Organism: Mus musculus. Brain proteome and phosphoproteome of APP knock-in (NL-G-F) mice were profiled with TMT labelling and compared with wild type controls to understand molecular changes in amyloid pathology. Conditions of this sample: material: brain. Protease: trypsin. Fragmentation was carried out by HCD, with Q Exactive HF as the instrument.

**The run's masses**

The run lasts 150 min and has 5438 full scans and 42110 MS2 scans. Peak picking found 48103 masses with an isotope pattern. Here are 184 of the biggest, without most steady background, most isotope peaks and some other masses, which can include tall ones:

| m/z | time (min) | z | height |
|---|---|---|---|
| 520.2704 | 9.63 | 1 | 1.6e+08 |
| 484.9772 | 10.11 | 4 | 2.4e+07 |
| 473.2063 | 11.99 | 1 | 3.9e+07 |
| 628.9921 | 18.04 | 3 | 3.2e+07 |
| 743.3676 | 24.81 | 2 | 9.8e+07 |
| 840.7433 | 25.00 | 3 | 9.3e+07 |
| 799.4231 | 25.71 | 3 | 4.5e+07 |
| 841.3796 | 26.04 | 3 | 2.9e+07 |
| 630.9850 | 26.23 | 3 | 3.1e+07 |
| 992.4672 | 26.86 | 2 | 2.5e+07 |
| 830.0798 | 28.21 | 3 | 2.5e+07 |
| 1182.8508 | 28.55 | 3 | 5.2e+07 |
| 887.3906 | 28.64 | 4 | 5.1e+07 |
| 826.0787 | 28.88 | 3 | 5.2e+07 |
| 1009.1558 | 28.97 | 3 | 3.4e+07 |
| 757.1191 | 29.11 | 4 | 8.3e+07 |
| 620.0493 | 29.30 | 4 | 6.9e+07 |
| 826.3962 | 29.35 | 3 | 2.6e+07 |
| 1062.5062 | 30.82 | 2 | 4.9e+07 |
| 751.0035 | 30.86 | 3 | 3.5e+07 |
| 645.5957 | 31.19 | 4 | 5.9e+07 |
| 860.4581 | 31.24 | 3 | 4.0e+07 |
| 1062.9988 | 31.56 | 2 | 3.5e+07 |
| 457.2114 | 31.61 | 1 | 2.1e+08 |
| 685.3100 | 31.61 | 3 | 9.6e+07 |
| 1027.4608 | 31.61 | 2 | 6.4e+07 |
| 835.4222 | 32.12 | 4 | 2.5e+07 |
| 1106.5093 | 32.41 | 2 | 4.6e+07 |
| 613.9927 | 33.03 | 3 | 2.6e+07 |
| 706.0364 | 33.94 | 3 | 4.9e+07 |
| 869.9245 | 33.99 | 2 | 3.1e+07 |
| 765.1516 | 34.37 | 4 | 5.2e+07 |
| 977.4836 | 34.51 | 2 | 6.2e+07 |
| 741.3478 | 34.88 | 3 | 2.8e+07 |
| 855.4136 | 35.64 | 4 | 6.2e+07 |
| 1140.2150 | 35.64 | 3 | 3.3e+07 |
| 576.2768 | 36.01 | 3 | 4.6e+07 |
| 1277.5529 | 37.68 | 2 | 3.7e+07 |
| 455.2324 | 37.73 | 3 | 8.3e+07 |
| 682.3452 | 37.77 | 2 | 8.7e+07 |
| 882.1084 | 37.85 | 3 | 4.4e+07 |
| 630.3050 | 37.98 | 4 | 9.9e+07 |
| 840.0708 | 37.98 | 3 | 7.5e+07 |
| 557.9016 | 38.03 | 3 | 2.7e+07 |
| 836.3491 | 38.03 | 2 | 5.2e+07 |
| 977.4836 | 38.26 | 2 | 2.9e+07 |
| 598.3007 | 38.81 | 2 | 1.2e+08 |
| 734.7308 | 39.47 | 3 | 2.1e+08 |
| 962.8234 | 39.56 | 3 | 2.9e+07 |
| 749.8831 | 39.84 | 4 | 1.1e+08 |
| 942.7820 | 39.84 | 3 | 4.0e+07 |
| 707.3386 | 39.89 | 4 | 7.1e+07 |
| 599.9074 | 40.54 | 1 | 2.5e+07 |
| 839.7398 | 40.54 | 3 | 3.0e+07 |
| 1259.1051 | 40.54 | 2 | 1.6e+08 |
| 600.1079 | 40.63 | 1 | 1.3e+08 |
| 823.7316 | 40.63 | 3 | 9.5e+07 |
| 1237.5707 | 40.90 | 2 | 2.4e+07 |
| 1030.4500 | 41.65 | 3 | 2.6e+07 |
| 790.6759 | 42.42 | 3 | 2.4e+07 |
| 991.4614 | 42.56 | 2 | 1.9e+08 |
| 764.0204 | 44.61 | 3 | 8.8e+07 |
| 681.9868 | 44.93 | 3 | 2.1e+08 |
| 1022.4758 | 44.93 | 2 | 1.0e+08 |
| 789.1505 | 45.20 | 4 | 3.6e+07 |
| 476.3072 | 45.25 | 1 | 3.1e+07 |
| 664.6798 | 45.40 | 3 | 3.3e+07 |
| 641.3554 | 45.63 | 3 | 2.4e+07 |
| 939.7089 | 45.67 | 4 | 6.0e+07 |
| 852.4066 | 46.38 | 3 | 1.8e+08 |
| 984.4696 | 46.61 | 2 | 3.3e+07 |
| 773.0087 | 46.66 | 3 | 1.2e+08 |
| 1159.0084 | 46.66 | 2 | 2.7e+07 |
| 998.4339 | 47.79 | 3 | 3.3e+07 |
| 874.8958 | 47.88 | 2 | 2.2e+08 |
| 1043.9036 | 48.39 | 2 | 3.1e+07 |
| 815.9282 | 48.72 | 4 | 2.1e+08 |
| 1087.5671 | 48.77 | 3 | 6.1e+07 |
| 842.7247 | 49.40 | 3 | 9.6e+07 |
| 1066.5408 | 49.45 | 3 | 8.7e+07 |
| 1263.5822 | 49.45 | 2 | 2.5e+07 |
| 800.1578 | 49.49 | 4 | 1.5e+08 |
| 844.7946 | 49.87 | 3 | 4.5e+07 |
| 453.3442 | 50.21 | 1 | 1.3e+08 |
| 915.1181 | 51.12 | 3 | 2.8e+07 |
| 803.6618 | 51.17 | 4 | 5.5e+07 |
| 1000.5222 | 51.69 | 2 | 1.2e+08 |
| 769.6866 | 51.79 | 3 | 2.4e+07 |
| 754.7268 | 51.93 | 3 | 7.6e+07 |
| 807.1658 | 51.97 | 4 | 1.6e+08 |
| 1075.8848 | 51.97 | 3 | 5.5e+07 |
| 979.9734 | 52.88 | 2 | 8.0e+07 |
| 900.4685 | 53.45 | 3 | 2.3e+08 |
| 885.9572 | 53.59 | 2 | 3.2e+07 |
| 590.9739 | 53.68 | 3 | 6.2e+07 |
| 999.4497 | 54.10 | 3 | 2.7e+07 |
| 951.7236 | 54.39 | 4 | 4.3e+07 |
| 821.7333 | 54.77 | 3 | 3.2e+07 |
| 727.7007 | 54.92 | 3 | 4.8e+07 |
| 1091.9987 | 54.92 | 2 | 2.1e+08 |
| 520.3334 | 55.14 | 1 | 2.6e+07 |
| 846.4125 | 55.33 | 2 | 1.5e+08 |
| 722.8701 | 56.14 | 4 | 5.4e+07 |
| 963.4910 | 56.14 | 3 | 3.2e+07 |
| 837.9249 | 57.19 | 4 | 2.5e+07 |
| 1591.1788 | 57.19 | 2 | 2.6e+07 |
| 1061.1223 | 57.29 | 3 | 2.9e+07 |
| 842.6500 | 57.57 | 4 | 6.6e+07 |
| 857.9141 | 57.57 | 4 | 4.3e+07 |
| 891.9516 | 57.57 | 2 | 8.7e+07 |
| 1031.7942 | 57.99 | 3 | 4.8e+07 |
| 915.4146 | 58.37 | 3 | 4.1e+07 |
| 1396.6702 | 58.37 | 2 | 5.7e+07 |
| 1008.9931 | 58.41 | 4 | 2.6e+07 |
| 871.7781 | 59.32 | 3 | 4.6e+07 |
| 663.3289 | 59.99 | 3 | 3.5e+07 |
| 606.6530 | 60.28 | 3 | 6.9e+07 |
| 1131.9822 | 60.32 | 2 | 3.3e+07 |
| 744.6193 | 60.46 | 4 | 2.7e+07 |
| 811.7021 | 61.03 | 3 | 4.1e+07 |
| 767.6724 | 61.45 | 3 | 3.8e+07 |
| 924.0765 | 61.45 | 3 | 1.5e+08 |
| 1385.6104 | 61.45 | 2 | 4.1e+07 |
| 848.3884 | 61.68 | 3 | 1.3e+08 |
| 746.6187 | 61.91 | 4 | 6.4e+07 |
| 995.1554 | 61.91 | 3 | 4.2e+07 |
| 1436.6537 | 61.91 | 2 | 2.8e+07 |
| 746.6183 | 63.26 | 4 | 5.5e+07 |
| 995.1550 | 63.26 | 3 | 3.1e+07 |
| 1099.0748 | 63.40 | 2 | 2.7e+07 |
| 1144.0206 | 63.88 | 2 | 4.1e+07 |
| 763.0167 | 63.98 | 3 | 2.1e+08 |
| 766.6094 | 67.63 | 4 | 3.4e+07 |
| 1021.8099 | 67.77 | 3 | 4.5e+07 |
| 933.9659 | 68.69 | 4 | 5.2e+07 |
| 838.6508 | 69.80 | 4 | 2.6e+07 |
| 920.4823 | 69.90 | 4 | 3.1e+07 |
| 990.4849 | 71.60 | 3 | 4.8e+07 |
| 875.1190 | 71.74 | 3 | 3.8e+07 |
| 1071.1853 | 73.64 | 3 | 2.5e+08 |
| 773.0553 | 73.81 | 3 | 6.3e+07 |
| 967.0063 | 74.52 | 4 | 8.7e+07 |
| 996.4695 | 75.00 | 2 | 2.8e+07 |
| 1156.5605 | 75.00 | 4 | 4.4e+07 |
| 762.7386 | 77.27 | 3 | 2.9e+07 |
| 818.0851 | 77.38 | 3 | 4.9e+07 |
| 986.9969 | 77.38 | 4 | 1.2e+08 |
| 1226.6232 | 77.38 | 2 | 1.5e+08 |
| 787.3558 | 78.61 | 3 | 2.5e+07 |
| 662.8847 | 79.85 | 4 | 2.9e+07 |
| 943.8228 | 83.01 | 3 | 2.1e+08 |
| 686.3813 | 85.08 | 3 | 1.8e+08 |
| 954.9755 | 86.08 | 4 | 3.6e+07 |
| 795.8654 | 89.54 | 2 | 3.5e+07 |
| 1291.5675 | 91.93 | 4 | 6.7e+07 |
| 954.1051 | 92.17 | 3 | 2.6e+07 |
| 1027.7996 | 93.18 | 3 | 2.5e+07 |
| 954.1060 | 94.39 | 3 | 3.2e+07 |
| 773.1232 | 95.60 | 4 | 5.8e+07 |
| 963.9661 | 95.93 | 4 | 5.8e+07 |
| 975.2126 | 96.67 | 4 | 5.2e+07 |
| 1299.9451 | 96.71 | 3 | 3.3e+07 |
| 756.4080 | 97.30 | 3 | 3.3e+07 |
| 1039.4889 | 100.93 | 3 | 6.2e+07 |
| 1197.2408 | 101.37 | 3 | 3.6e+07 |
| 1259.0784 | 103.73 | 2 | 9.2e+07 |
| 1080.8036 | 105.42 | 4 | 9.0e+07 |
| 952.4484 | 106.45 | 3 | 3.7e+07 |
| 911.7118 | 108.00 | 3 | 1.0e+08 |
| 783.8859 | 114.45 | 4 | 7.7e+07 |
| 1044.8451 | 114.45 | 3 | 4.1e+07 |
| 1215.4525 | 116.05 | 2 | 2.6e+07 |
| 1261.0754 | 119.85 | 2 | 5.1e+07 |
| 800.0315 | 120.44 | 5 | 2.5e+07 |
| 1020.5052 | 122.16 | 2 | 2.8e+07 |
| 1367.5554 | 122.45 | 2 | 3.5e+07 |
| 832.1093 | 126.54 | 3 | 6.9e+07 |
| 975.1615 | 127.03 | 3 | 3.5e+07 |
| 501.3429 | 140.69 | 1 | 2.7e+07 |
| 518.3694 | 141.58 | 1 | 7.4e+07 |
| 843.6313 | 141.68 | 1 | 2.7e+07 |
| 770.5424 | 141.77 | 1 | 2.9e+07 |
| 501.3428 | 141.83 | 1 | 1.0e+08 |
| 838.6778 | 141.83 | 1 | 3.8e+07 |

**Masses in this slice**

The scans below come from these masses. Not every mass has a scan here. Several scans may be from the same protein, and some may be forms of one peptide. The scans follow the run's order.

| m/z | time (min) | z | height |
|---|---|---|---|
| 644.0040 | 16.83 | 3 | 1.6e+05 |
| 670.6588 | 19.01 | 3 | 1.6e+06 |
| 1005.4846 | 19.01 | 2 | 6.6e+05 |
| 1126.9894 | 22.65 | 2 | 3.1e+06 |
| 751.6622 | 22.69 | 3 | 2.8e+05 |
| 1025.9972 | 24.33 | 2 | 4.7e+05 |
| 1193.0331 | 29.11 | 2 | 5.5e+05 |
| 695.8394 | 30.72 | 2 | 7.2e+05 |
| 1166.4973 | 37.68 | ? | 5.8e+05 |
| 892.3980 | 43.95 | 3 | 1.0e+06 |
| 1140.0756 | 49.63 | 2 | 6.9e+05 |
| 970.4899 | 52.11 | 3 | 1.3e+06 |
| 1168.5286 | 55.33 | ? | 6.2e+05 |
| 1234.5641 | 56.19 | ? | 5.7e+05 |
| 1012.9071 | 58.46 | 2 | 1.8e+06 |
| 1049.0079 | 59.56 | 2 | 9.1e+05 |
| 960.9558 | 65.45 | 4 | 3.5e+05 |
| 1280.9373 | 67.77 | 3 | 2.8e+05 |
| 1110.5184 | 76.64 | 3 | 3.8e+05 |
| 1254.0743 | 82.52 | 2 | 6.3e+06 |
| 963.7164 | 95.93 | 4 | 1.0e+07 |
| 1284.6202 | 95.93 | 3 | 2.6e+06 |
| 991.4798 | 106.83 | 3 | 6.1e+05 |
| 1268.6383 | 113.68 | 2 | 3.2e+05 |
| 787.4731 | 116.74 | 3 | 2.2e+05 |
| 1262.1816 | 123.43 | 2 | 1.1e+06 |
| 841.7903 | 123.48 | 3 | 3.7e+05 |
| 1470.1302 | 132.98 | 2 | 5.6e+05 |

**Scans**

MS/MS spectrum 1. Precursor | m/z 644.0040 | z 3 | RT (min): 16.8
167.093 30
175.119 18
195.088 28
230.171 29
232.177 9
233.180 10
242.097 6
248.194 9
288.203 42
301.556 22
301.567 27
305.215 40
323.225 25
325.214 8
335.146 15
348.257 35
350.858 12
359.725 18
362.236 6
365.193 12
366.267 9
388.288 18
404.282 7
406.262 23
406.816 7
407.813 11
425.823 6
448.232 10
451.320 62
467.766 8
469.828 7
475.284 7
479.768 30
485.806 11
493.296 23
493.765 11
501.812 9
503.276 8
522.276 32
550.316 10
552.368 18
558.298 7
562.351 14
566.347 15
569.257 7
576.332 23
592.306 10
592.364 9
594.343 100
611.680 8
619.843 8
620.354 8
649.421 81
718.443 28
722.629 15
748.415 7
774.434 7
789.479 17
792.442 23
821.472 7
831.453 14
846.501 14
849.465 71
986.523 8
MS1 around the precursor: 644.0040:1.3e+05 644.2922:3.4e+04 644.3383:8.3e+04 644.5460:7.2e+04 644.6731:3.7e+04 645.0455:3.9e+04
Interpreted peaks: 451.320 = y1, 552.368 = y2, 649.421 = y3, 325.214 = y3^2+, 406.262 = b1, 493.296 = b2, 594.343 = b3, 792.442 = b5, 849.465 = b6, 986.523 = b7, 493.765 = b7^2+, 522.276 = b8^2+, 718.443 = y4-H3PO4, 359.725 = y4-H3PO4^2+, 789.479 = y5-H3PO4, 846.501 = y6-H3PO4, 619.843 = y10-H3PO4^2+, 475.284 = b2-H2O, 576.332 = b3-H2O, 774.434 = b5-H2O, 831.453 = b6-H2O, 592.306 = b10-H3PO4^2+, 566.347 = a3, 821.472 = a6, 167.093 = GH-CO internal, 195.088 = GH internal, 305.215 = whole tag
Best hit: (tmtpro)-TSTPTGHGAS(ph)PTK(tmtpro) (prob. 99%)

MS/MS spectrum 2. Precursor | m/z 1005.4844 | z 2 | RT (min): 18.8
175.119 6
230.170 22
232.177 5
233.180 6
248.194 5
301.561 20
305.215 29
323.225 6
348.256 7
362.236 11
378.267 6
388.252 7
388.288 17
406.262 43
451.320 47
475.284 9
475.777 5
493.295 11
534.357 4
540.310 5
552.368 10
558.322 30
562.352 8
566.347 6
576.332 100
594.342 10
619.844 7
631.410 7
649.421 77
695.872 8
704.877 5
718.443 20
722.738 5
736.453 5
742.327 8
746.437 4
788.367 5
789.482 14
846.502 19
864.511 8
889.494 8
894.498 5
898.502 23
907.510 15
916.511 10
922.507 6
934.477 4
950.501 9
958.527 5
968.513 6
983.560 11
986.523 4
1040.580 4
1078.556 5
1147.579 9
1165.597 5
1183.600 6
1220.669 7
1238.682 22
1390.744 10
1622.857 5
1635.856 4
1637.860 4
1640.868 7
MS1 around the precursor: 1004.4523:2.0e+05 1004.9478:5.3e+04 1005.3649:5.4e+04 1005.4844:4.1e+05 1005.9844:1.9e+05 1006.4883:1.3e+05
Relative to scan 1, the neutral mass is about 79.96 Da heavier. The peaks in common include scan 1's b1, b2, y1, y2 and y3.
Interpreted peaks: 451.320 = y1, 552.368 = y2, 649.421 = y3, 406.262 = b1, 493.295 = b2, 534.357 = y2-H2O, 631.410 = y3-H2O, 718.443 = y4-H3PO4, 789.482 = y5-H3PO4, 846.502 = y6-H3PO4, 983.560 = y7-H3PO4, 1040.580 = y8-H3PO4, 1238.682 = y10-H3PO4, 619.844 = y10-H3PO4^2+, 475.284 = b2-H2O, 576.332 = b3-H3PO4, 968.513 = b7-H3PO4, 378.267 = a1, 305.215 = whole tag
Best hit: (tmtpro)-TST(ph)PTGHGAS(ph)PTK(tmtpro) (prob. 95%)

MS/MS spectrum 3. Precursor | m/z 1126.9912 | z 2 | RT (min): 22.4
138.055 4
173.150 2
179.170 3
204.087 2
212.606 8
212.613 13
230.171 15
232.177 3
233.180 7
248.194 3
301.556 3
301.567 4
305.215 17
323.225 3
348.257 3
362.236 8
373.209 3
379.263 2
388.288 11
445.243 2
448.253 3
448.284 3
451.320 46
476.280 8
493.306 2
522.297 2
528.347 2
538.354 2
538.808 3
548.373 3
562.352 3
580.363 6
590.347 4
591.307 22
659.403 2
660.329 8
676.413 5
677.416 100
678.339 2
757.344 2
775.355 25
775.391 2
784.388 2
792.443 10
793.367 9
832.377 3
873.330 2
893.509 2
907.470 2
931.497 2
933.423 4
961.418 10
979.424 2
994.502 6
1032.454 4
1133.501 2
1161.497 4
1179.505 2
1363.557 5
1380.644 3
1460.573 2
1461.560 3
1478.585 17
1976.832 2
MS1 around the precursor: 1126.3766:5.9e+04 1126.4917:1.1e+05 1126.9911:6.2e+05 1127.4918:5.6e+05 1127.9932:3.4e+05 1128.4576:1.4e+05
Interpreted peaks: 451.320 = y1, 580.363 = y2, 677.416 = y3, 792.443 = y4, 907.470 = y5, 994.502 = y6, 1380.644 = y10, 362.236 = b1, 476.280 = b2, 591.307 = b3, 873.330 = b5, 562.352 = y2-H2O, 659.403 = y3-H2O, 660.329 = b4-H3PO4, 775.355 = b5-H3PO4, 832.377 = b6-H3PO4, 961.418 = b7-H3PO4, 1032.454 = b8-H3PO4, 1161.497 = b9-H3PO4, 1363.557 = b11-H3PO4, 1478.585 = b12-H3PO4, 448.284 = a2, 305.215 = whole tag
Best hit: (tmtpro)-GNDS(ph)DGEAESDDPEK(tmtpro) (prob. 99%)

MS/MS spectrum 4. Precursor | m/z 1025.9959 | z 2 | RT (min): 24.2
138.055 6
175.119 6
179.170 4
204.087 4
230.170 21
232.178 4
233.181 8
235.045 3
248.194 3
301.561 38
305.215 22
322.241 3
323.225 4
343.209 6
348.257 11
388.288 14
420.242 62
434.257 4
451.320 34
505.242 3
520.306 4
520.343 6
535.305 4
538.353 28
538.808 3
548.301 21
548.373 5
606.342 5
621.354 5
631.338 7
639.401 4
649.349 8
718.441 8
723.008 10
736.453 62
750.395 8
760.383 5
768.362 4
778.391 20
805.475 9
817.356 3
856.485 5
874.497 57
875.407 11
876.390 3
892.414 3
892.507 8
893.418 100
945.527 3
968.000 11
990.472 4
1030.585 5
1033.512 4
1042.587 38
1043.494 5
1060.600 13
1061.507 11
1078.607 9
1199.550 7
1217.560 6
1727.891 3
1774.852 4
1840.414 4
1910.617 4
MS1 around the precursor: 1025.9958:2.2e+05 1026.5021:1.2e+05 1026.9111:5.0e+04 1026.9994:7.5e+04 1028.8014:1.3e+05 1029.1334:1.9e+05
Interpreted peaks: 451.320 = y1, 538.353 = y2, 639.401 = y3, 736.453 = y4, 420.242 = b1, 548.301 = b2, 649.349 = b3, 778.391 = b4, 893.418 = b5, 990.472 = b6, 1061.507 = b7, 520.343 = y2-H2O, 718.441 = y4-H2O, 805.475 = y5-H3PO4, 892.507 = y6-H3PO4, 1060.600 = y8-H3PO4, 631.338 = b3-H2O, 760.383 = b4-H2O, 875.407 = b5-H2O, 876.390 = b5-NH3, 1043.494 = b7-H2O, 1217.560 = b9-H3PO4, 520.306 = a2, 621.354 = a3, 750.395 = a4, 1033.512 = a7, 305.215 = whole tag
Best hit: (tmtpro)-DQTEDPASS(ph)PTSK(tmtpro) (prob. 95%) / (tmtpro)-DQTEDPAS(ph)SPTSK(tmtpro) (prob. 5%)

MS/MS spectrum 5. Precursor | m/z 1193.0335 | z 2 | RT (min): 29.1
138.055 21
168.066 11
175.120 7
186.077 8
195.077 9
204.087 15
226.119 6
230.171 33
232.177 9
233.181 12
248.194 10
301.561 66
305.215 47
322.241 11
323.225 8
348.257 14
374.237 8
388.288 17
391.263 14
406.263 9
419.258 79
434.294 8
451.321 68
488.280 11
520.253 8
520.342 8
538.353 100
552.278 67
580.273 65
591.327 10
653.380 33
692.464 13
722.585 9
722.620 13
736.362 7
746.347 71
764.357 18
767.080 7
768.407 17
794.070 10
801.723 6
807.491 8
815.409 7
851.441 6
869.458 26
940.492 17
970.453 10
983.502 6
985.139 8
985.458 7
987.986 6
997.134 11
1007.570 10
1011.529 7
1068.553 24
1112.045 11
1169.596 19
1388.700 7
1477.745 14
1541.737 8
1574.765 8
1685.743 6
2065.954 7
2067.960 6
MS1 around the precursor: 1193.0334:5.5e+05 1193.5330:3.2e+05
Interpreted peaks: 451.321 = y1, 538.353 = y2, 653.380 = y3, 768.407 = y4, 869.458 = y5, 940.492 = y6, 1011.529 = y7, 1068.553 = y8, 1169.596 = y9, 1541.737 = y12, 580.273 = b2, 434.294 = y1-NH3, 520.342 = y2-H2O, 851.441 = y5-H2O, 1477.745 = y12-CH4SO, 746.347 = b4-H3PO4, 552.278 = a2, 305.215 = whole tag
Best hit: (tmtpro)-N(deam)C(cam)PS(ph)PM(ox)QTGAATDDSK(tmtpro) (prob. 90%)

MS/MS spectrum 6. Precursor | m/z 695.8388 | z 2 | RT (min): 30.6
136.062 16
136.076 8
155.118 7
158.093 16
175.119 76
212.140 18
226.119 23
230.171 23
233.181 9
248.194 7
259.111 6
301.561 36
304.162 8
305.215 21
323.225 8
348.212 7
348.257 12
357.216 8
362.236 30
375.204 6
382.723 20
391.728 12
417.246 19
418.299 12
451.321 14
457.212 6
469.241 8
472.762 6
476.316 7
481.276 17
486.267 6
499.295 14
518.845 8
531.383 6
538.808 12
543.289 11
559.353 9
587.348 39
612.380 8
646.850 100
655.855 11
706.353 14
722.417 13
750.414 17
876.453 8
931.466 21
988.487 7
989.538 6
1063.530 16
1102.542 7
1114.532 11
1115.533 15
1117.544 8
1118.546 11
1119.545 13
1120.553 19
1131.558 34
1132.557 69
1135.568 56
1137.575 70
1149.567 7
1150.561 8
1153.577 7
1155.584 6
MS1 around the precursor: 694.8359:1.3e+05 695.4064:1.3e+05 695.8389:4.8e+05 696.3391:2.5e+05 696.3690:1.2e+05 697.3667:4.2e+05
Interpreted peaks: 175.119 = y1, 304.162 = y2, 417.246 = y3, 362.236 = b1, 587.348 = b3, 750.414 = b4, 158.093 = y1-NH3, 486.267 = y4-H3PO4, 543.289 = y5-H3PO4, 706.353 = y6-H3PO4, 931.466 = y8-H3PO4, 876.453 = b6-H3PO4, 989.538 = b7-H3PO4, 559.353 = a3, 722.417 = a4, 646.850 = prec-H3PO4^2+, 136.076 = immonium Y, 305.215 = whole tag
Best hit: (tmtpro)-GPQYGS(ph)LER (prob. 99%)

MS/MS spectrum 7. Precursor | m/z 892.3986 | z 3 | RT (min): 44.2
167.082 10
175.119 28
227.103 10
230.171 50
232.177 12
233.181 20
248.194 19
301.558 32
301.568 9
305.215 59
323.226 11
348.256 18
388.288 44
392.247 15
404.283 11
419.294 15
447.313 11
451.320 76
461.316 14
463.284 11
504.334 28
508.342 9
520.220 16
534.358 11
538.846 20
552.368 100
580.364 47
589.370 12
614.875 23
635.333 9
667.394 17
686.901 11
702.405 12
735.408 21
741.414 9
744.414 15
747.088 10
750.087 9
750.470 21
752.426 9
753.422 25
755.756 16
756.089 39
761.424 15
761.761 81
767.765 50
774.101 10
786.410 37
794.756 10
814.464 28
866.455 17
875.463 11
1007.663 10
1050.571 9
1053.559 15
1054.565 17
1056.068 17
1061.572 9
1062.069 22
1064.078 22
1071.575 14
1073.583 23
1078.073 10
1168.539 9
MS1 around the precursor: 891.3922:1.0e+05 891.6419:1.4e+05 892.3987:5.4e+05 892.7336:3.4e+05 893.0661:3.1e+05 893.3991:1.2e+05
Interpreted peaks: 451.320 = y1, 552.368 = y2, 667.394 = y3, 814.464 = y4, 461.316 = b1, 447.313 = b2^2+, 1007.663 = b3, 504.334 = b3^2+, 534.358 = y2-H2O, 538.846 = b4-H3PO4^2+, 305.215 = whole tag
Best hit: (tmtpro)-RK(tmtpro)NS(ph)T(ph)S(ph)GS(ph)DFDTK(tmtpro) (prob. 90%)

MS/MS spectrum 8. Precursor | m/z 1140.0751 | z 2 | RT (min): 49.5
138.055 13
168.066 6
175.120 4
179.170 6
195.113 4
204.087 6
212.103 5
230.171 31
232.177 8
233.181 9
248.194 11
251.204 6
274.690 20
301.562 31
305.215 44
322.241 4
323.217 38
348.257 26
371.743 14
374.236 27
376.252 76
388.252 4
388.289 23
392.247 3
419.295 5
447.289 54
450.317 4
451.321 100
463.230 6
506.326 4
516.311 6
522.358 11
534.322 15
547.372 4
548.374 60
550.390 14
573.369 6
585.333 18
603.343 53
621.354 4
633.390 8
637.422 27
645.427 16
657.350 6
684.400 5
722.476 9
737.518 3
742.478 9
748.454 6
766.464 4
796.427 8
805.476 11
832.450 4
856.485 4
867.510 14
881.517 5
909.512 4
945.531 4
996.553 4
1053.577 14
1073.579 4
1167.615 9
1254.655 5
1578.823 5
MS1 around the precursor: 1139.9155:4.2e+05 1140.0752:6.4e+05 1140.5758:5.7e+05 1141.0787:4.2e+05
Interpreted peaks: 451.321 = y1, 550.390 = y2, 637.422 = y3, 766.464 = y4, 867.510 = y5, 996.553 = y6, 1053.577 = y7, 1167.615 = y8, 376.252 = b1, 447.289 = b2, 534.322 = b3, 621.354 = b4, 832.450 = b6, 945.531 = b7, 748.454 = y4-H2O, 516.311 = b3-H2O, 603.343 = b4-H2O, 348.257 = a1, 419.295 = a2, 506.326 = a3, 212.103 = PN internal, 305.215 = whole tag
Best hit: (tmtpro)-AASSPNLS(ph)NGETESVK(tmtpro) (prob. 60%) / (tmtpro)-AASS(ph)PNLSNGETESVK(tmtpro) (prob. 40%)

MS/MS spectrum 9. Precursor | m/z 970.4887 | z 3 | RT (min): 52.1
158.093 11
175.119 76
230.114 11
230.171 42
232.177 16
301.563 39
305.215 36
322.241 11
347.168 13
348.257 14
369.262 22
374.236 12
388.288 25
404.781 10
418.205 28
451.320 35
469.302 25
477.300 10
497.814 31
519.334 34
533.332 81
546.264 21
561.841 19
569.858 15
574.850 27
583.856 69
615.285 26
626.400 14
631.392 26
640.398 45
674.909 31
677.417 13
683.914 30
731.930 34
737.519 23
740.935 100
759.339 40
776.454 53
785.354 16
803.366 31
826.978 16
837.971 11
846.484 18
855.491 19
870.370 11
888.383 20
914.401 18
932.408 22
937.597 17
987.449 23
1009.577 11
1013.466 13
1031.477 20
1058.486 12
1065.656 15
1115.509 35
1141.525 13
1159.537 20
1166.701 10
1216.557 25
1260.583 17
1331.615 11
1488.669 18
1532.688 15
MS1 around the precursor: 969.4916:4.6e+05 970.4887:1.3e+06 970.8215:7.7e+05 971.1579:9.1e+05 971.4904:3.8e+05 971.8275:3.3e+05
Interpreted peaks: 175.119 = y1, 347.168 = y3, 418.205 = y4, 546.264 = y5, 737.519 = b1, 369.262 = b1^2+, 404.781 = b2^2+, 937.597 = b3, 469.302 = b3^2+, 497.814 = b4^2+, 1065.656 = b5, 533.332 = b5^2+, 1166.701 = b6, 583.856 = b6^2+, 640.398 = b7^2+, 683.914 = b8^2+, 740.935 = b9^2+, 776.454 = b10^2+, 826.978 = b11^2+, 855.491 = b12^2+, 158.093 = y1-NH3, 615.285 = y6-H3PO4, 803.366 = y8-H3PO4, 932.408 = y9-H3PO4, 1031.477 = y10-H3PO4, 1159.537 = y12-H3PO4, 1260.583 = y13-H3PO4, 1331.615 = y14-H3PO4, 1532.688 = y16-H3PO4, 914.401 = y18-NH3^2+, 574.850 = b6-H2O^2+, 631.392 = b7-H2O^2+, 674.909 = b8-H2O^2+, 731.930 = b9-H2O^2+, 846.484 = b12-H2O^2+, 230.114 = GAT internal, 305.215 = whole tag
Best hit: (tmtpro)-K(tmtpro)AEGATLSNATGAVESTS(ph)QAGDR (prob. 90%)

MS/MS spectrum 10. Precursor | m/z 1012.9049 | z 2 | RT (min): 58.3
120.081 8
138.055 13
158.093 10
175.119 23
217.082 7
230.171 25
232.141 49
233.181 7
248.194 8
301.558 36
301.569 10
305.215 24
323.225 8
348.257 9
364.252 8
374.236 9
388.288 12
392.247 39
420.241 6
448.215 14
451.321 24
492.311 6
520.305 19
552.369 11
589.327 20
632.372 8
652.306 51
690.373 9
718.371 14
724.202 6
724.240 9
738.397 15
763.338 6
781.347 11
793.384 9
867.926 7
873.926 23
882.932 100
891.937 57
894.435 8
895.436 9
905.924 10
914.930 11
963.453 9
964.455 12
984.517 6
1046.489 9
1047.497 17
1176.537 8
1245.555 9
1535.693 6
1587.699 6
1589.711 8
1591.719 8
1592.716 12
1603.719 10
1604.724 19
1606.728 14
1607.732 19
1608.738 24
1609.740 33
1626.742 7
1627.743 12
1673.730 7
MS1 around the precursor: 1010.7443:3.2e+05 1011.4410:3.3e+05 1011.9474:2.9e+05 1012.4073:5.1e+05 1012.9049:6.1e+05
Interpreted peaks: 175.119 = y1, 232.141 = y2, 448.215 = y4, 652.306 = y6, 781.347 = y7, 894.435 = y8, 392.247 = b1, 520.305 = b2, 158.093 = y1-NH3, 763.338 = y7-H2O, 963.453 = y9-H3PO4, 589.327 = b3-H3PO4, 718.371 = b4-H3PO4, 364.252 = a1, 492.311 = a2, 120.081 = immonium F, 305.215 = whole tag, 895.436 = y8 isotope, 964.455 = y9-H3PO4 isotope
Best hit: (tmtpro)-SQS(ph)EM(ox)S(ph)LEGFSEGR picked at isotope +1 (prob. 99%)

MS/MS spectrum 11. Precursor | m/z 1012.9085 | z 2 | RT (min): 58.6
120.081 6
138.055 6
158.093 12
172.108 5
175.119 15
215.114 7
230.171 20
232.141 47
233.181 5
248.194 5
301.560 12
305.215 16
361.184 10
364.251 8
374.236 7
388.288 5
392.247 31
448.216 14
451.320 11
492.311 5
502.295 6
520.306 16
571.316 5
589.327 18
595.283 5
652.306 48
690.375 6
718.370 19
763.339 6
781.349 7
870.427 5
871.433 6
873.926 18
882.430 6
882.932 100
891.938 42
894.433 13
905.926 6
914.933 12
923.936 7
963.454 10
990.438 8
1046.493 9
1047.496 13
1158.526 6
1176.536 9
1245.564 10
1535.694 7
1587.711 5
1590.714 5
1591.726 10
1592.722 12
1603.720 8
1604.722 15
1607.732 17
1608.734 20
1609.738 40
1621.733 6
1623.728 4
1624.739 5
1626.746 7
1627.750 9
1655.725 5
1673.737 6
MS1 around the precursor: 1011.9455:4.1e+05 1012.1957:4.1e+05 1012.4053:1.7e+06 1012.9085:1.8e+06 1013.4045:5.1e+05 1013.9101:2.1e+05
Interpreted peaks: 175.119 = y1, 232.141 = y2, 361.184 = y3, 448.216 = y4, 595.283 = y5, 652.306 = y6, 781.349 = y7, 894.433 = y8, 392.247 = b1, 520.306 = b2, 158.093 = y1-NH3, 215.114 = y2-NH3, 763.339 = y7-H2O, 963.454 = y9-H3PO4, 502.295 = b2-H2O, 589.327 = b3-H3PO4, 718.370 = b4-H3PO4, 364.251 = a1, 492.311 = a2, 120.081 = immonium F, 305.215 = whole tag
Best hit: (tmtpro)-SQS(ph)EM(ox)S(ph)LEGFSEGR picked at isotope +1 (prob. 99%)

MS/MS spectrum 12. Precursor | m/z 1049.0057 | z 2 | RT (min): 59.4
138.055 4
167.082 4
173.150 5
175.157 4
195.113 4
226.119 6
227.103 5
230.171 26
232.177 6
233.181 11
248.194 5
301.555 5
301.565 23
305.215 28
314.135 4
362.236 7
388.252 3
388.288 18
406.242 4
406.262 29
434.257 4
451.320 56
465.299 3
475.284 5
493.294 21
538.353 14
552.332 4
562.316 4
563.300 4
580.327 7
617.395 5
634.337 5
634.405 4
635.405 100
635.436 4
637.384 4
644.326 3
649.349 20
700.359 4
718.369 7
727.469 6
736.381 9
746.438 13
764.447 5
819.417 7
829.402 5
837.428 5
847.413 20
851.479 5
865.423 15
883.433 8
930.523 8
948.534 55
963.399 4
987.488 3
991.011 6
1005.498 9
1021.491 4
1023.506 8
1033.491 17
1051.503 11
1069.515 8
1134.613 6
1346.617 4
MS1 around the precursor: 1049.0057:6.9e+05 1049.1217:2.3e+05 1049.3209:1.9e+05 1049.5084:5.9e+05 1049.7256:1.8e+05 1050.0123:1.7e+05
Interpreted peaks: 451.320 = y1, 538.353 = y2, 635.405 = y3, 764.447 = y4, 851.479 = y5, 948.534 = y6, 1134.613 = y7, 406.262 = b1, 493.294 = b2, 580.327 = b3, 963.399 = b6, 617.395 = y3-H2O, 746.438 = y4-H2O, 930.523 = y6-H2O, 475.284 = b2-H2O, 562.316 = b3-H2O, 649.349 = b4-H3PO4, 736.381 = b5-H3PO4, 865.423 = b6-H3PO4, 1051.503 = b7-H3PO4, 465.299 = a2, 552.332 = a3, 227.103 = EP internal, 314.135 = PSE internal, 305.215 = whole tag
Best hit: (tmtpro)-TSSS(ph)SEWPSEPSK(tmtpro) (prob. 60%) / (tmtpro)-TSSSS(ph)EWPSEPSK(tmtpro) (prob. 35%)

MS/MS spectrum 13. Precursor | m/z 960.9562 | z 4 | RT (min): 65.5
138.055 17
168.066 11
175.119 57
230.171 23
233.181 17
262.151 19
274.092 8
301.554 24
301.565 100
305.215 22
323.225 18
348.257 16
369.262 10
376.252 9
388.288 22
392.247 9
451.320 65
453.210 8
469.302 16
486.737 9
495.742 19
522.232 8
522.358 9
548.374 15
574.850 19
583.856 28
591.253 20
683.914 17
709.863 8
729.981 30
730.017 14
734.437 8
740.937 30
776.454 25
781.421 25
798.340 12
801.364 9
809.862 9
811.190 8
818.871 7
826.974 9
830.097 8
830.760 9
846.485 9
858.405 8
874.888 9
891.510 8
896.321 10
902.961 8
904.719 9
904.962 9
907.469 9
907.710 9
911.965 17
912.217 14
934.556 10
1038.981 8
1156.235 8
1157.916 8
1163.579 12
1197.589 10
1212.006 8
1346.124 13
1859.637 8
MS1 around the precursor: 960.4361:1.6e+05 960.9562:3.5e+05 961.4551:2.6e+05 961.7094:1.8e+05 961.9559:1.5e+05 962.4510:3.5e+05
Interpreted peaks: 175.119 = y1, 453.210 = y3, 369.262 = b1^2+, 469.302 = b3^2+, 583.856 = b6^2+, 683.914 = b8^2+, 740.937 = b9^2+, 776.454 = b10^2+, 826.974 = b11^2+, 522.232 = y4-H3PO4, 574.850 = b6-H2O^2+, 846.485 = b12-H2O^2+, 305.215 = whole tag
Best hit: (tmtpro)-K(tmtpro)AEGATLSNATGAVESTSQAGDRGSVS(ph)S(ph)YDR (prob. 30%) / (tmtpro)-K(tmtpro)AEGATLSNATGAVESTSQAGDRGS(ph)VSS(ph)YDR (prob. 15%) / (tmtpro)-K(tmtpro)AEGATLSNATGAVES(ph)TSQAGDRGSVSS(ph)YDR (prob. 10%) / (tmtpro)-K(tmtpro)AEGATLSNATGAVESTS(ph)QAGDRGSVSS(ph)YDR (prob. 10%)

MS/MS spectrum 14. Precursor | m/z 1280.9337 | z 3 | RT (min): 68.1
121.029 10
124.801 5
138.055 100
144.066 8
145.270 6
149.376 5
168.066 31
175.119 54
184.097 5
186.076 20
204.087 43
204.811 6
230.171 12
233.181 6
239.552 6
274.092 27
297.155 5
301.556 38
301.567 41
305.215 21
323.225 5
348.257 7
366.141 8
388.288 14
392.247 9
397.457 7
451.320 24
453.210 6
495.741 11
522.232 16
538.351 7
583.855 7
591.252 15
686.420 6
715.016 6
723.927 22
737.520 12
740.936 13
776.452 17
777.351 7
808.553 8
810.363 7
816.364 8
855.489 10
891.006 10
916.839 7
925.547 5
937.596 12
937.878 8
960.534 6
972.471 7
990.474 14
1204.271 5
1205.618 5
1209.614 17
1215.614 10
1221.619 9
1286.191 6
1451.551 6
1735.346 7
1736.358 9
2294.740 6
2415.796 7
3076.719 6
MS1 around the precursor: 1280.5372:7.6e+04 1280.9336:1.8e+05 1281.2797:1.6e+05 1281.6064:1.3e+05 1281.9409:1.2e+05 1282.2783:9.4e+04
Interpreted peaks: 175.119 = y1, 453.210 = y3, 916.839 = y16^2+, 737.520 = b1, 808.553 = b2, 937.596 = b3, 583.855 = b6^2+, 740.936 = b9^2+, 776.452 = b10^2+, 855.489 = b12^2+, 891.006 = b13^2+, 522.232 = y4-H3PO4, 305.215 = whole tag
Best hit: (tmtpro)-K(tmtpro)AEGATLSNATGAVESTSQAGDRGSVS(ph)S(ph)YDR (prob. 30%) / (tmtpro)-K(tmtpro)AEGATLSNATGAVES(ph)TSQAGDRGSVSS(ph)YDR (prob. 15%) / (tmtpro)-K(tmtpro)AEGATLSNATGAVESTS(ph)QAGDRGSVSS(ph)YDR (prob. 15%) / (tmtpro)-K(tmtpro)AEGATLSNATGAVESTSQAGDRGS(ph)VSS(ph)YDR (prob. 15%)

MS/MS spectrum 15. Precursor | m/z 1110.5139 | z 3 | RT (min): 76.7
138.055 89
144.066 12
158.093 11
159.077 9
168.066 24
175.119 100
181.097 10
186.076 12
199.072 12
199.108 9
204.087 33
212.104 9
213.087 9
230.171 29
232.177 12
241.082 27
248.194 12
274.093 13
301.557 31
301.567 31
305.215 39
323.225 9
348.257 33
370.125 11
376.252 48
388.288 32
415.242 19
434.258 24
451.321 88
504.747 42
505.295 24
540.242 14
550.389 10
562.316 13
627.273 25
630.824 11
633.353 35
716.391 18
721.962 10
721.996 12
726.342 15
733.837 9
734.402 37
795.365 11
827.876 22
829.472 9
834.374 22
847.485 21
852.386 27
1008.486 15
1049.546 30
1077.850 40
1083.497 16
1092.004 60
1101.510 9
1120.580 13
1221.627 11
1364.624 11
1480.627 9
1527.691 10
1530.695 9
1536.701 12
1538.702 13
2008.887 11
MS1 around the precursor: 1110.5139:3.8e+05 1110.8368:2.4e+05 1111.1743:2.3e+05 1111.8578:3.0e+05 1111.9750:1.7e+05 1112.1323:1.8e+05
Interpreted peaks: 175.119 = y1, 540.242 = y4, 627.273 = y5, 726.342 = y6, 376.252 = b1, 505.295 = b2, 562.316 = b3, 633.353 = b4, 734.402 = b5, 847.485 = b6, 1049.546 = b8, 1120.580 = b9, 1221.627 = b10, 158.093 = y1-NH3, 795.365 = y7-H3PO4, 852.386 = y8-H3PO4, 1008.486 = y9-H3PO4, 504.747 = y9-H3PO4^2+, 733.837 = y14-H3PO4^2+, 827.876 = y16-H3PO4^2+, 1092.004 = y22-H3PO4^2+, 716.391 = b5-H2O, 829.472 = b6-H2O, 348.257 = a1, 1077.850 = prec-H3PO4^3+, 159.077 = TG internal, 305.215 = whole tag
Best hit: (tmtpro)-AEGATLSN(deam)ATGAVESTSQAGDRGS(ph)VSSYDR (prob. 90%)

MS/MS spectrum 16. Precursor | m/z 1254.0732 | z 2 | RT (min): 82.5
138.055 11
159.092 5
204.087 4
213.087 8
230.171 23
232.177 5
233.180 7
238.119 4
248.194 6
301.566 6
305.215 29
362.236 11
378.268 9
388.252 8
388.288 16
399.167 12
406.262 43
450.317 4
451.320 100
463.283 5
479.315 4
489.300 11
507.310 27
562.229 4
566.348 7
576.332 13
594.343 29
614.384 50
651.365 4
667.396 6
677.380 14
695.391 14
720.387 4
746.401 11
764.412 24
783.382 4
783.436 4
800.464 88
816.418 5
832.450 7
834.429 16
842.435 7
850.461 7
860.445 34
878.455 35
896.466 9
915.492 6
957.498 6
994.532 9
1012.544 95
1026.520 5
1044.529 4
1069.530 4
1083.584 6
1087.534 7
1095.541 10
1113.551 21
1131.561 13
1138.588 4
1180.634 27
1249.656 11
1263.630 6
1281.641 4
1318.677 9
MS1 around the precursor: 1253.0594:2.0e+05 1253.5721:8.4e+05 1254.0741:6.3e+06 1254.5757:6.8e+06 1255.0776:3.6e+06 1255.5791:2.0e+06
Interpreted peaks: 451.320 = y1, 614.384 = y2, 800.464 = y3, 915.492 = y4, 1012.544 = y5, 1083.584 = y6, 1180.634 = y7, 406.262 = b1, 507.310 = b2, 594.343 = b3, 695.391 = b4, 896.466 = b6, 783.436 = y3-NH3, 994.532 = y5-H2O, 1249.656 = y8-H3PO4, 489.300 = b2-H2O, 576.332 = b3-H2O, 677.380 = b4-H2O, 764.412 = b5-H2O, 878.455 = b6-H2O, 378.268 = a1, 479.315 = a2, 566.348 = a3, 667.396 = a4, 213.087 = PD internal, 399.167 = PDW internal, 562.229 = PDWY internal, 159.092 = immonium W, 305.215 = whole tag
Best hit: (tmtpro)-TTSTSNPS(ph)S(ph)PAPDWYK(tmtpro) (prob. 80%) / (tmtpro)-TTSTS(ph)NPSS(ph)PAPDWYK(tmtpro) (prob. 15%)

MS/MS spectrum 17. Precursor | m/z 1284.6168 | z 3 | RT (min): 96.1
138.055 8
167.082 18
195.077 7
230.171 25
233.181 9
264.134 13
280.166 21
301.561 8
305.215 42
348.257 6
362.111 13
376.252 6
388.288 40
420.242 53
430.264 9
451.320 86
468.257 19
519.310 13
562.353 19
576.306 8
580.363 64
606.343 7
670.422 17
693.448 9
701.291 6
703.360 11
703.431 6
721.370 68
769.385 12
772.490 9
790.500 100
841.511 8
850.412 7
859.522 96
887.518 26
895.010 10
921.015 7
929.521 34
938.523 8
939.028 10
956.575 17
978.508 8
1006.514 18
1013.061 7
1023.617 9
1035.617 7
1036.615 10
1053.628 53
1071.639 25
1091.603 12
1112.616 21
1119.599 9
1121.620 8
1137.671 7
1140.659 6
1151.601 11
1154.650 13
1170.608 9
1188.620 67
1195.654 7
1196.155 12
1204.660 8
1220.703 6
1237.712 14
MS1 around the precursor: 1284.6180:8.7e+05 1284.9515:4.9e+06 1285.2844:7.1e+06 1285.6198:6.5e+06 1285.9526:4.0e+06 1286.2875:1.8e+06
Interpreted peaks: 451.320 = y1, 580.363 = y2, 420.242 = b1, 519.310 = b2, 859.522 = b5, 562.353 = y2-H2O, 841.511 = b5-H2O, 305.215 = whole tag
Best hit: (tmtpro)-DVVLQWGEMPTSVAYIRS(ph)NQT(ph)MGWGEK(tmtpro) picked at isotope +1 (prob. 10%) / (tmtpro)-DVVLQWGEMPTS(ph)VAYIRSNQT(ph)MGWGEK(tmtpro) picked at isotope +1 (prob. 10%) / (tmtpro)-DVVLQWGEMPT(ph)SVAYIRSNQT(ph)MGWGEK(tmtpro) picked at isotope +1 (prob. 5%) / (tmtpro)-DVVLQWGEMPTSVAY(ph)IRSNQT(ph)MGWGEK(tmtpro) picked at isotope +1 (prob. 5%)

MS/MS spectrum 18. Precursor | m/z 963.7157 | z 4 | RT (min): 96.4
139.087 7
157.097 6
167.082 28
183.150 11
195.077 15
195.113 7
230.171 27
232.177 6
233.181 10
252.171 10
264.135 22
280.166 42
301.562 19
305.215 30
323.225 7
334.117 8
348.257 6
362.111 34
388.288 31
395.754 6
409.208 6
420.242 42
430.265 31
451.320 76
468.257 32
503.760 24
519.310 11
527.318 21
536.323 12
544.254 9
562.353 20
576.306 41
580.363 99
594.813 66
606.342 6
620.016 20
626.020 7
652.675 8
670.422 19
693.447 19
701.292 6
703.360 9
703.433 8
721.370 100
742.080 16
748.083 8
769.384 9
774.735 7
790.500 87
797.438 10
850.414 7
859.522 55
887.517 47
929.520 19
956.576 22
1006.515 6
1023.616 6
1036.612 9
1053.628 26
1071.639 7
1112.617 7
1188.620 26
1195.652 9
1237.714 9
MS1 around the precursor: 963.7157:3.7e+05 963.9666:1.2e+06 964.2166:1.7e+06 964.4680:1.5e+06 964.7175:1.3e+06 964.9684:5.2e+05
Interpreted peaks: 451.320 = y1, 580.363 = y2, 420.242 = b1, 519.310 = b2, 859.522 = b5, 562.353 = y2-H2O, 305.215 = whole tag
Best hit: (tmtpro)-DVVLQWGEMPTS(ph)VAYIRSNQT(ph)MGWGEK(tmtpro) picked at isotope +1 (prob. 10%) / (tmtpro)-DVVLQWGEMPTSVAYIRS(ph)NQT(ph)MGWGEK(tmtpro) picked at isotope +1 (prob. 10%) / (tmtpro)-DVVLQWGEMPTS(ph)VAYIRS(ph)NQTMGWGEK(tmtpro) picked at isotope +1 (prob. 5%) / (tmtpro)-DVVLQWGEMPT(ph)SVAYIRSNQT(ph)MGWGEK(tmtpro) picked at isotope +1 (prob. 5%)

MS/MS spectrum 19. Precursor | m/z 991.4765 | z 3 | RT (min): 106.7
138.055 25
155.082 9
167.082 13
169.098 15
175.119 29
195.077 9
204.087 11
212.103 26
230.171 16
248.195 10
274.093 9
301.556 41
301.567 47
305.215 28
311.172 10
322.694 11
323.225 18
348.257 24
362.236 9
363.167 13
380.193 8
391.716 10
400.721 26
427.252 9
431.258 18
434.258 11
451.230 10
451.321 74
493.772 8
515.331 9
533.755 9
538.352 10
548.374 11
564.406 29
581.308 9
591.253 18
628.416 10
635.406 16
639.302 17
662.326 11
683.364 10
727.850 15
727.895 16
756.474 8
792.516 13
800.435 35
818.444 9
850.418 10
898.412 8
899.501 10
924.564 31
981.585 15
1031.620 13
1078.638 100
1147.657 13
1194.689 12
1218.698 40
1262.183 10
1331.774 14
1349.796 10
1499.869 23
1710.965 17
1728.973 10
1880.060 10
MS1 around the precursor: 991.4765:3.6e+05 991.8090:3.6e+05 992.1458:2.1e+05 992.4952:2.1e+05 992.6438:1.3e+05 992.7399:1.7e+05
Interpreted peaks: 175.119 = y1, 515.331 = y4, 628.416 = y5, 756.474 = y6, 924.564 = y8, 981.585 = y9, 1078.638 = y10, 362.236 = b1, 1147.657 = y11-H3PO4, 1218.698 = y12-H3PO4, 1331.774 = y13-H3PO4, 1499.869 = y15-H3PO4, 1710.965 = y17-H3PO4, 431.258 = b2-H3PO4, 322.694 = b4-H3PO4^2+, 363.167 = b4-NH3^2+, 898.412 = b6-H3PO4, 533.755 = b8-H3PO4^2+, 639.302 = b10-H3PO4^2+, 380.193 = PAPN internal, 451.230 = PGPAQ internal, 305.215 = whole tag
Best hit: (tmtpro)-GS(ph)GRSS(ph)PAPNPALAS(ph)PGPAQLQLVR (prob. 75%) / (tmtpro)-GS(ph)GRS(ph)SPAPNPALAS(ph)PGPAQLQLVR (prob. 20%)

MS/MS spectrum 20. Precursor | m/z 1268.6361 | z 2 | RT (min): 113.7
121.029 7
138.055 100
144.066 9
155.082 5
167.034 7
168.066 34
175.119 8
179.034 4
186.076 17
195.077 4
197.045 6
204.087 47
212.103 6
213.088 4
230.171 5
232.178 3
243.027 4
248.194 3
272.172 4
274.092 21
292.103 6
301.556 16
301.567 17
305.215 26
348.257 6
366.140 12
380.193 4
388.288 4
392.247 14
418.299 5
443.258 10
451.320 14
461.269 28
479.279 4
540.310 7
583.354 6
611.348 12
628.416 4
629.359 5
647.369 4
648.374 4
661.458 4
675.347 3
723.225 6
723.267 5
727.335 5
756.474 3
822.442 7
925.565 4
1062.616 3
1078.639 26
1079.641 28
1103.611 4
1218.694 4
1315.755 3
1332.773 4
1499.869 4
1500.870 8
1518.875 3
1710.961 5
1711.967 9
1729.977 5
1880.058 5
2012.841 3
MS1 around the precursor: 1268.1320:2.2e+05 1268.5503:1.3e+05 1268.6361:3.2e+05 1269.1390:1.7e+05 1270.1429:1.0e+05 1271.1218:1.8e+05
Interpreted peaks: 175.119 = y1, 628.416 = y5, 756.474 = y6, 1078.639 = y10, 392.247 = b1, 727.335 = b4, 1218.694 = y12-H3PO4, 1499.869 = y15-H3PO4, 1710.961 = y17-H3PO4, 461.269 = b2-H3PO4, 629.359 = b4-H3PO4, 305.215 = whole tag, 1079.641 = y10 isotope, 1500.870 = y15-H3PO4 isotope, 1711.967 = y17-H3PO4 isotope
Best hit: (tmtpro)-SS(ph)PAPNPALAS(ph)PGPAQLQLVR picked at isotope +1 (prob. 80%) / (tmtpro)-SS(ph)PAPN(deam)PALAS(ph)PGPAQLQLVR (prob. 10%)

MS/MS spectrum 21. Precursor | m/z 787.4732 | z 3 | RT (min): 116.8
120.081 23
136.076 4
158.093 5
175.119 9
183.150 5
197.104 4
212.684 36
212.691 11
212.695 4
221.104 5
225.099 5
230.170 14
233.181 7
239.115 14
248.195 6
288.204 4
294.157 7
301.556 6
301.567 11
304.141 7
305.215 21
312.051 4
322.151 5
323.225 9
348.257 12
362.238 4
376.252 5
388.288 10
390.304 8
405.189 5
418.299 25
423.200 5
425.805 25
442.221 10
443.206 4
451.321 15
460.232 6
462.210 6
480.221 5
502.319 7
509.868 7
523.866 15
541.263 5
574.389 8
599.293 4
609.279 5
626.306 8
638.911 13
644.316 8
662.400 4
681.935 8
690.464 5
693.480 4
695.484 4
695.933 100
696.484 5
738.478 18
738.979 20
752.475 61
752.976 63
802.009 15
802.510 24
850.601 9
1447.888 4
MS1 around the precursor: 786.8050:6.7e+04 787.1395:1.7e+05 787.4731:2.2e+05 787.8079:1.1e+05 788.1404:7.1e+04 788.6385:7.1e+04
Interpreted peaks: 418.299 = b1, 850.601 = b2, 425.805 = b2^2+, 523.866 = b4^2+, 574.389 = b5^2+, 638.911 = b6^2+, 695.933 = b7^2+, 752.475 = b8^2+, 802.009 = b9^2+, 443.206 = y4-H2O, 390.304 = a1, 304.141 = PSH-H2O internal, 322.151 = PSH internal, 423.200 = PSHT internal, 480.221 = PSHTG internal, 541.263 = PVTEN internal, 120.081 = immonium F, 305.215 = whole tag, 752.976 = b8^2+ isotope, 802.510 = b9^2+ isotope
Best hit: (tmtpro)-IK(tmtpro)PVTENLVLPSHTGF (prob. 90%)

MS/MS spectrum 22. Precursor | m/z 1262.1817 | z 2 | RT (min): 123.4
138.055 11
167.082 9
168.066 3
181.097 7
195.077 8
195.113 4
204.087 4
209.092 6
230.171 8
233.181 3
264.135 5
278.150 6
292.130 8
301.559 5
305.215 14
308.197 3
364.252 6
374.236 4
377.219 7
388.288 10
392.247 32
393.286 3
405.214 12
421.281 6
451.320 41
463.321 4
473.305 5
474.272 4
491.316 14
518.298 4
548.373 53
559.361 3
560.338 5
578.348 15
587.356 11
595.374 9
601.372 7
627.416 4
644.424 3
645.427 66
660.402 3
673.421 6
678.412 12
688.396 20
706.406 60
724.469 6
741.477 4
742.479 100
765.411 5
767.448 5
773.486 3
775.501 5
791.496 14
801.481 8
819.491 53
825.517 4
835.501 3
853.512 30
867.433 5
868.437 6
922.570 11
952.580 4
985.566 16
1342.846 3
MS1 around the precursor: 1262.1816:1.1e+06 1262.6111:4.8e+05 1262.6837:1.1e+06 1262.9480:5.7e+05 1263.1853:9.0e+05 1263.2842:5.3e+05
Interpreted peaks: 451.320 = y1, 548.373 = y2, 645.427 = y3, 742.479 = y4, 392.247 = b1, 491.316 = b2, 578.348 = b3, 706.406 = b4, 819.491 = b5, 627.416 = y3-H2O, 724.469 = y4-H2O, 825.517 = y5-H3PO4, 922.570 = y6-H3PO4, 1342.846 = y10-H3PO4, 473.305 = b2-H2O, 560.338 = b3-H2O, 688.396 = b4-H2O, 801.481 = b5-H2O, 985.566 = b7-H3PO4, 364.252 = a1, 463.321 = a2, 678.412 = a4, 791.496 = a5, 195.113 = PP internal, 308.197 = PPL internal, 421.281 = PPLL internal, 305.215 = whole tag
Best hit: (tmtpro)-SVSQLPS(ph)PPLLPT(ph)PPPK(tmtpro) (prob. 99%)

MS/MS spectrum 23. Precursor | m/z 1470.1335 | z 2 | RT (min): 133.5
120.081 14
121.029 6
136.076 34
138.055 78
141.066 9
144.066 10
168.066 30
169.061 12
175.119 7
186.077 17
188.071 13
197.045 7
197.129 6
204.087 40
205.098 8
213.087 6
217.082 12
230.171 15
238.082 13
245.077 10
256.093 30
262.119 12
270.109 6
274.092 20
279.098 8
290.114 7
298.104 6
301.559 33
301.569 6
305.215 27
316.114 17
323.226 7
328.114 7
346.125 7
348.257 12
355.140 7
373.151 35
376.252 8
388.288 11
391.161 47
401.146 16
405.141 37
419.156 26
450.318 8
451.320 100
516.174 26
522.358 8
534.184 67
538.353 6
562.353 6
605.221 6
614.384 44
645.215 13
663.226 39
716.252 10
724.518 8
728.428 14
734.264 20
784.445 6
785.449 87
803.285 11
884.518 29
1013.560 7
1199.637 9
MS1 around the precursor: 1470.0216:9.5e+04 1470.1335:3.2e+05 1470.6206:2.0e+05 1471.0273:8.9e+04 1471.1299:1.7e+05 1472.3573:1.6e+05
Interpreted peaks: 451.320 = y1, 614.384 = y2, 728.428 = y3, 785.449 = y4, 884.518 = y5, 1013.560 = y6, 1199.637 = y7, 169.061 = b2-H3PO4, 256.093 = b3-H3PO4, 419.156 = b4-H3PO4, 534.184 = b5-H3PO4, 663.226 = b6-H3PO4, 734.264 = b7-H3PO4, 217.082 = SE internal, 245.077 = DE internal, 279.098 = YD internal, 298.104 = DEA-H2O internal, 316.114 = DEA internal, 328.114 = SEE-H2O internal, 346.125 = SEE internal, 120.081 = immonium F, 136.076 = immonium Y, 305.215 = whole tag
Best hit: (ac)-S(ph)GSYDEASEEITDSFWEVGNYK(tmtpro) (prob. 80%) / (ac)-SGS(ph)YDEASEEITDSFWEVGNYK(tmtpro) (prob. 15%)

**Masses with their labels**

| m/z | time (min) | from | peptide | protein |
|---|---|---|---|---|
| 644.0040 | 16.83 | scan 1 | (tmtpro)-TSTPTGHGAS(ph)PTK(tmtpro) | Dagla |
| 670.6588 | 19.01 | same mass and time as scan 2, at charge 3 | (tmtpro)-TST(ph)PTGHGAS(ph)PTK(tmtpro) | Dagla |
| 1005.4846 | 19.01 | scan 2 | (tmtpro)-TST(ph)PTGHGAS(ph)PTK(tmtpro) | Dagla |
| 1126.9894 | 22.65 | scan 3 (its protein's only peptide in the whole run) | (tmtpro)-GNDS(ph)DGEAESDDPEK(tmtpro) | Vps4b (rests on one peptide) |
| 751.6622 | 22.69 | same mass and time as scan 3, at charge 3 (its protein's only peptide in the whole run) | (tmtpro)-GNDS(ph)DGEAESDDPEK(tmtpro) | Vps4b (rests on one peptide) |
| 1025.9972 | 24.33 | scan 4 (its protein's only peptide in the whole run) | (tmtpro)-DQTEDPASS(ph)PTSK(tmtpro) (site uncertain) | Tmem132e (rests on one peptide) |
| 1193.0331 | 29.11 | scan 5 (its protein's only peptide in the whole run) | (tmtpro)-N(deam)C(cam)PS(ph)PM(ox)QTGAATDDSK(tmtpro) | Elavl4 (rests on one peptide) |
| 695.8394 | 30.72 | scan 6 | (tmtpro)-GPQYGS(ph)LER | Pacsin1 |
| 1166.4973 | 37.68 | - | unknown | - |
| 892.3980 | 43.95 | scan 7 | (tmtpro)-RK(tmtpro)NS(ph)T(ph)S(ph)GS(ph)DFDTK(tmtpro) | Atrx |
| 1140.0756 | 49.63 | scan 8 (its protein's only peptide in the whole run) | (tmtpro)-AASSPNLS(ph)NGETESVK(tmtpro) (site uncertain) | Map4k4 (rests on one peptide) |
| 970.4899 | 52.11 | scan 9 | (tmtpro)-K(tmtpro)AEGATLSNATGAVESTS(ph)QAGDR | Pacsin1 |
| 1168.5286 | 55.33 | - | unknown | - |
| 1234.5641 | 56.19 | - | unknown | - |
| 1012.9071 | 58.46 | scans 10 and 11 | (tmtpro)-SQS(ph)EM(ox)S(ph)LEGFSEGR picked at isotope +1 | Dagla |
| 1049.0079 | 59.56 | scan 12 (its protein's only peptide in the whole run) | (tmtpro)-TSSS(ph)SEWPSEPSK(tmtpro) (site uncertain) | Tiam2 (rests on one peptide) |
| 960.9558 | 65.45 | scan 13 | (tmtpro)-K(tmtpro)AEGATLSNATGAVESTSQAGDRGSVS(ph)S(ph)YDR (only a guess) | Pacsin1, if the peptide is right |
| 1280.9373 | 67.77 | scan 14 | (tmtpro)-K(tmtpro)AEGATLSNATGAVESTSQAGDRGSVS(ph)S(ph)YDR (only a guess) | Pacsin1, if the peptide is right |
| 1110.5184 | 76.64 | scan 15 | (tmtpro)-AEGATLSN(deam)ATGAVESTSQAGDRGS(ph)VSSYDR | Pacsin1 |
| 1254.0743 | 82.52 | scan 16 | (tmtpro)-TTSTSNPS(ph)S(ph)PAPDWYK(tmtpro) (site uncertain) | Atrx |
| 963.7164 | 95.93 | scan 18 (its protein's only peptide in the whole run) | (tmtpro)-DVVLQWGEMPTS(ph)VAYIRSNQT(ph)MGWGEK(tmtpro) picked at isotope +1 (only a guess) | Map4k4, if the peptide is right (rests on one peptide) |
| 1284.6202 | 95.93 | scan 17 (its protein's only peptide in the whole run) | (tmtpro)-DVVLQWGEMPTSVAYIRS(ph)NQT(ph)MGWGEK(tmtpro) picked at isotope +1 (only a guess) | Map4k4, if the peptide is right (rests on one peptide) |
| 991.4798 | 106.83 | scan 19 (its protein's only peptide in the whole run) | (tmtpro)-GS(ph)GRSS(ph)PAPNPALAS(ph)PGPAQLQLVR (site uncertain) | Kank3 (rests on one peptide) |
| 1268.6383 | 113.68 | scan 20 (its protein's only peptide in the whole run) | (tmtpro)-SS(ph)PAPNPALAS(ph)PGPAQLQLVR picked at isotope +1 (uncertain) | Kank3 (rests on one peptide) |
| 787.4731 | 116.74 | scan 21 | (tmtpro)-IK(tmtpro)PVTENLVLPSHTGF | Atrx |
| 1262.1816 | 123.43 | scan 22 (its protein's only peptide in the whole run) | (tmtpro)-SVSQLPS(ph)PPLLPT(ph)PPPK(tmtpro) | Phactr3 (rests on one peptide) |
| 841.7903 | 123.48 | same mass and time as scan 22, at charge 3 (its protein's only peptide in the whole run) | (tmtpro)-SVSQLPS(ph)PPLLPT(ph)PPPK(tmtpro) | Phactr3 (rests on one peptide) |
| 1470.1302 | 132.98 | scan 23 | (ac)-S(ph)GSYDEASEEITDSFWEVGNYK(tmtpro) (site uncertain) | Pacsin1 |

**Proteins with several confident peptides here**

- Scans 1, 2, 10 and 11: 2 peptides of Diacylglycerol lipase-alpha (Dagla, Q6WQJ1). These scans cover residues 728-741 and 1023-1035 of its 1044 residues.
- Scans 6, 9, 15 and 23: 4 peptides of Protein kinase C and casein kinase substrate in neurons protein 1 (Pacsin1, Q61644). These scans cover residues 2-23, 71-79 and 319-349 of its 441 residues. Scans 13 and 14 may belong here too.
- Scans 7, 16 and 21: 3 peptides of Transcriptional regulator ATRX (Atrx, Q61687). These scans cover residues 763-775, 1205-1220 and 1971-1986 of its 2476 residues.
- Scans 19 and 20: 2 peptides of KN motif and ankyrin repeat domain-containing protein 3 (Kank3, Q9Z1P7). These scans cover residues 162-186 of its 791 residues.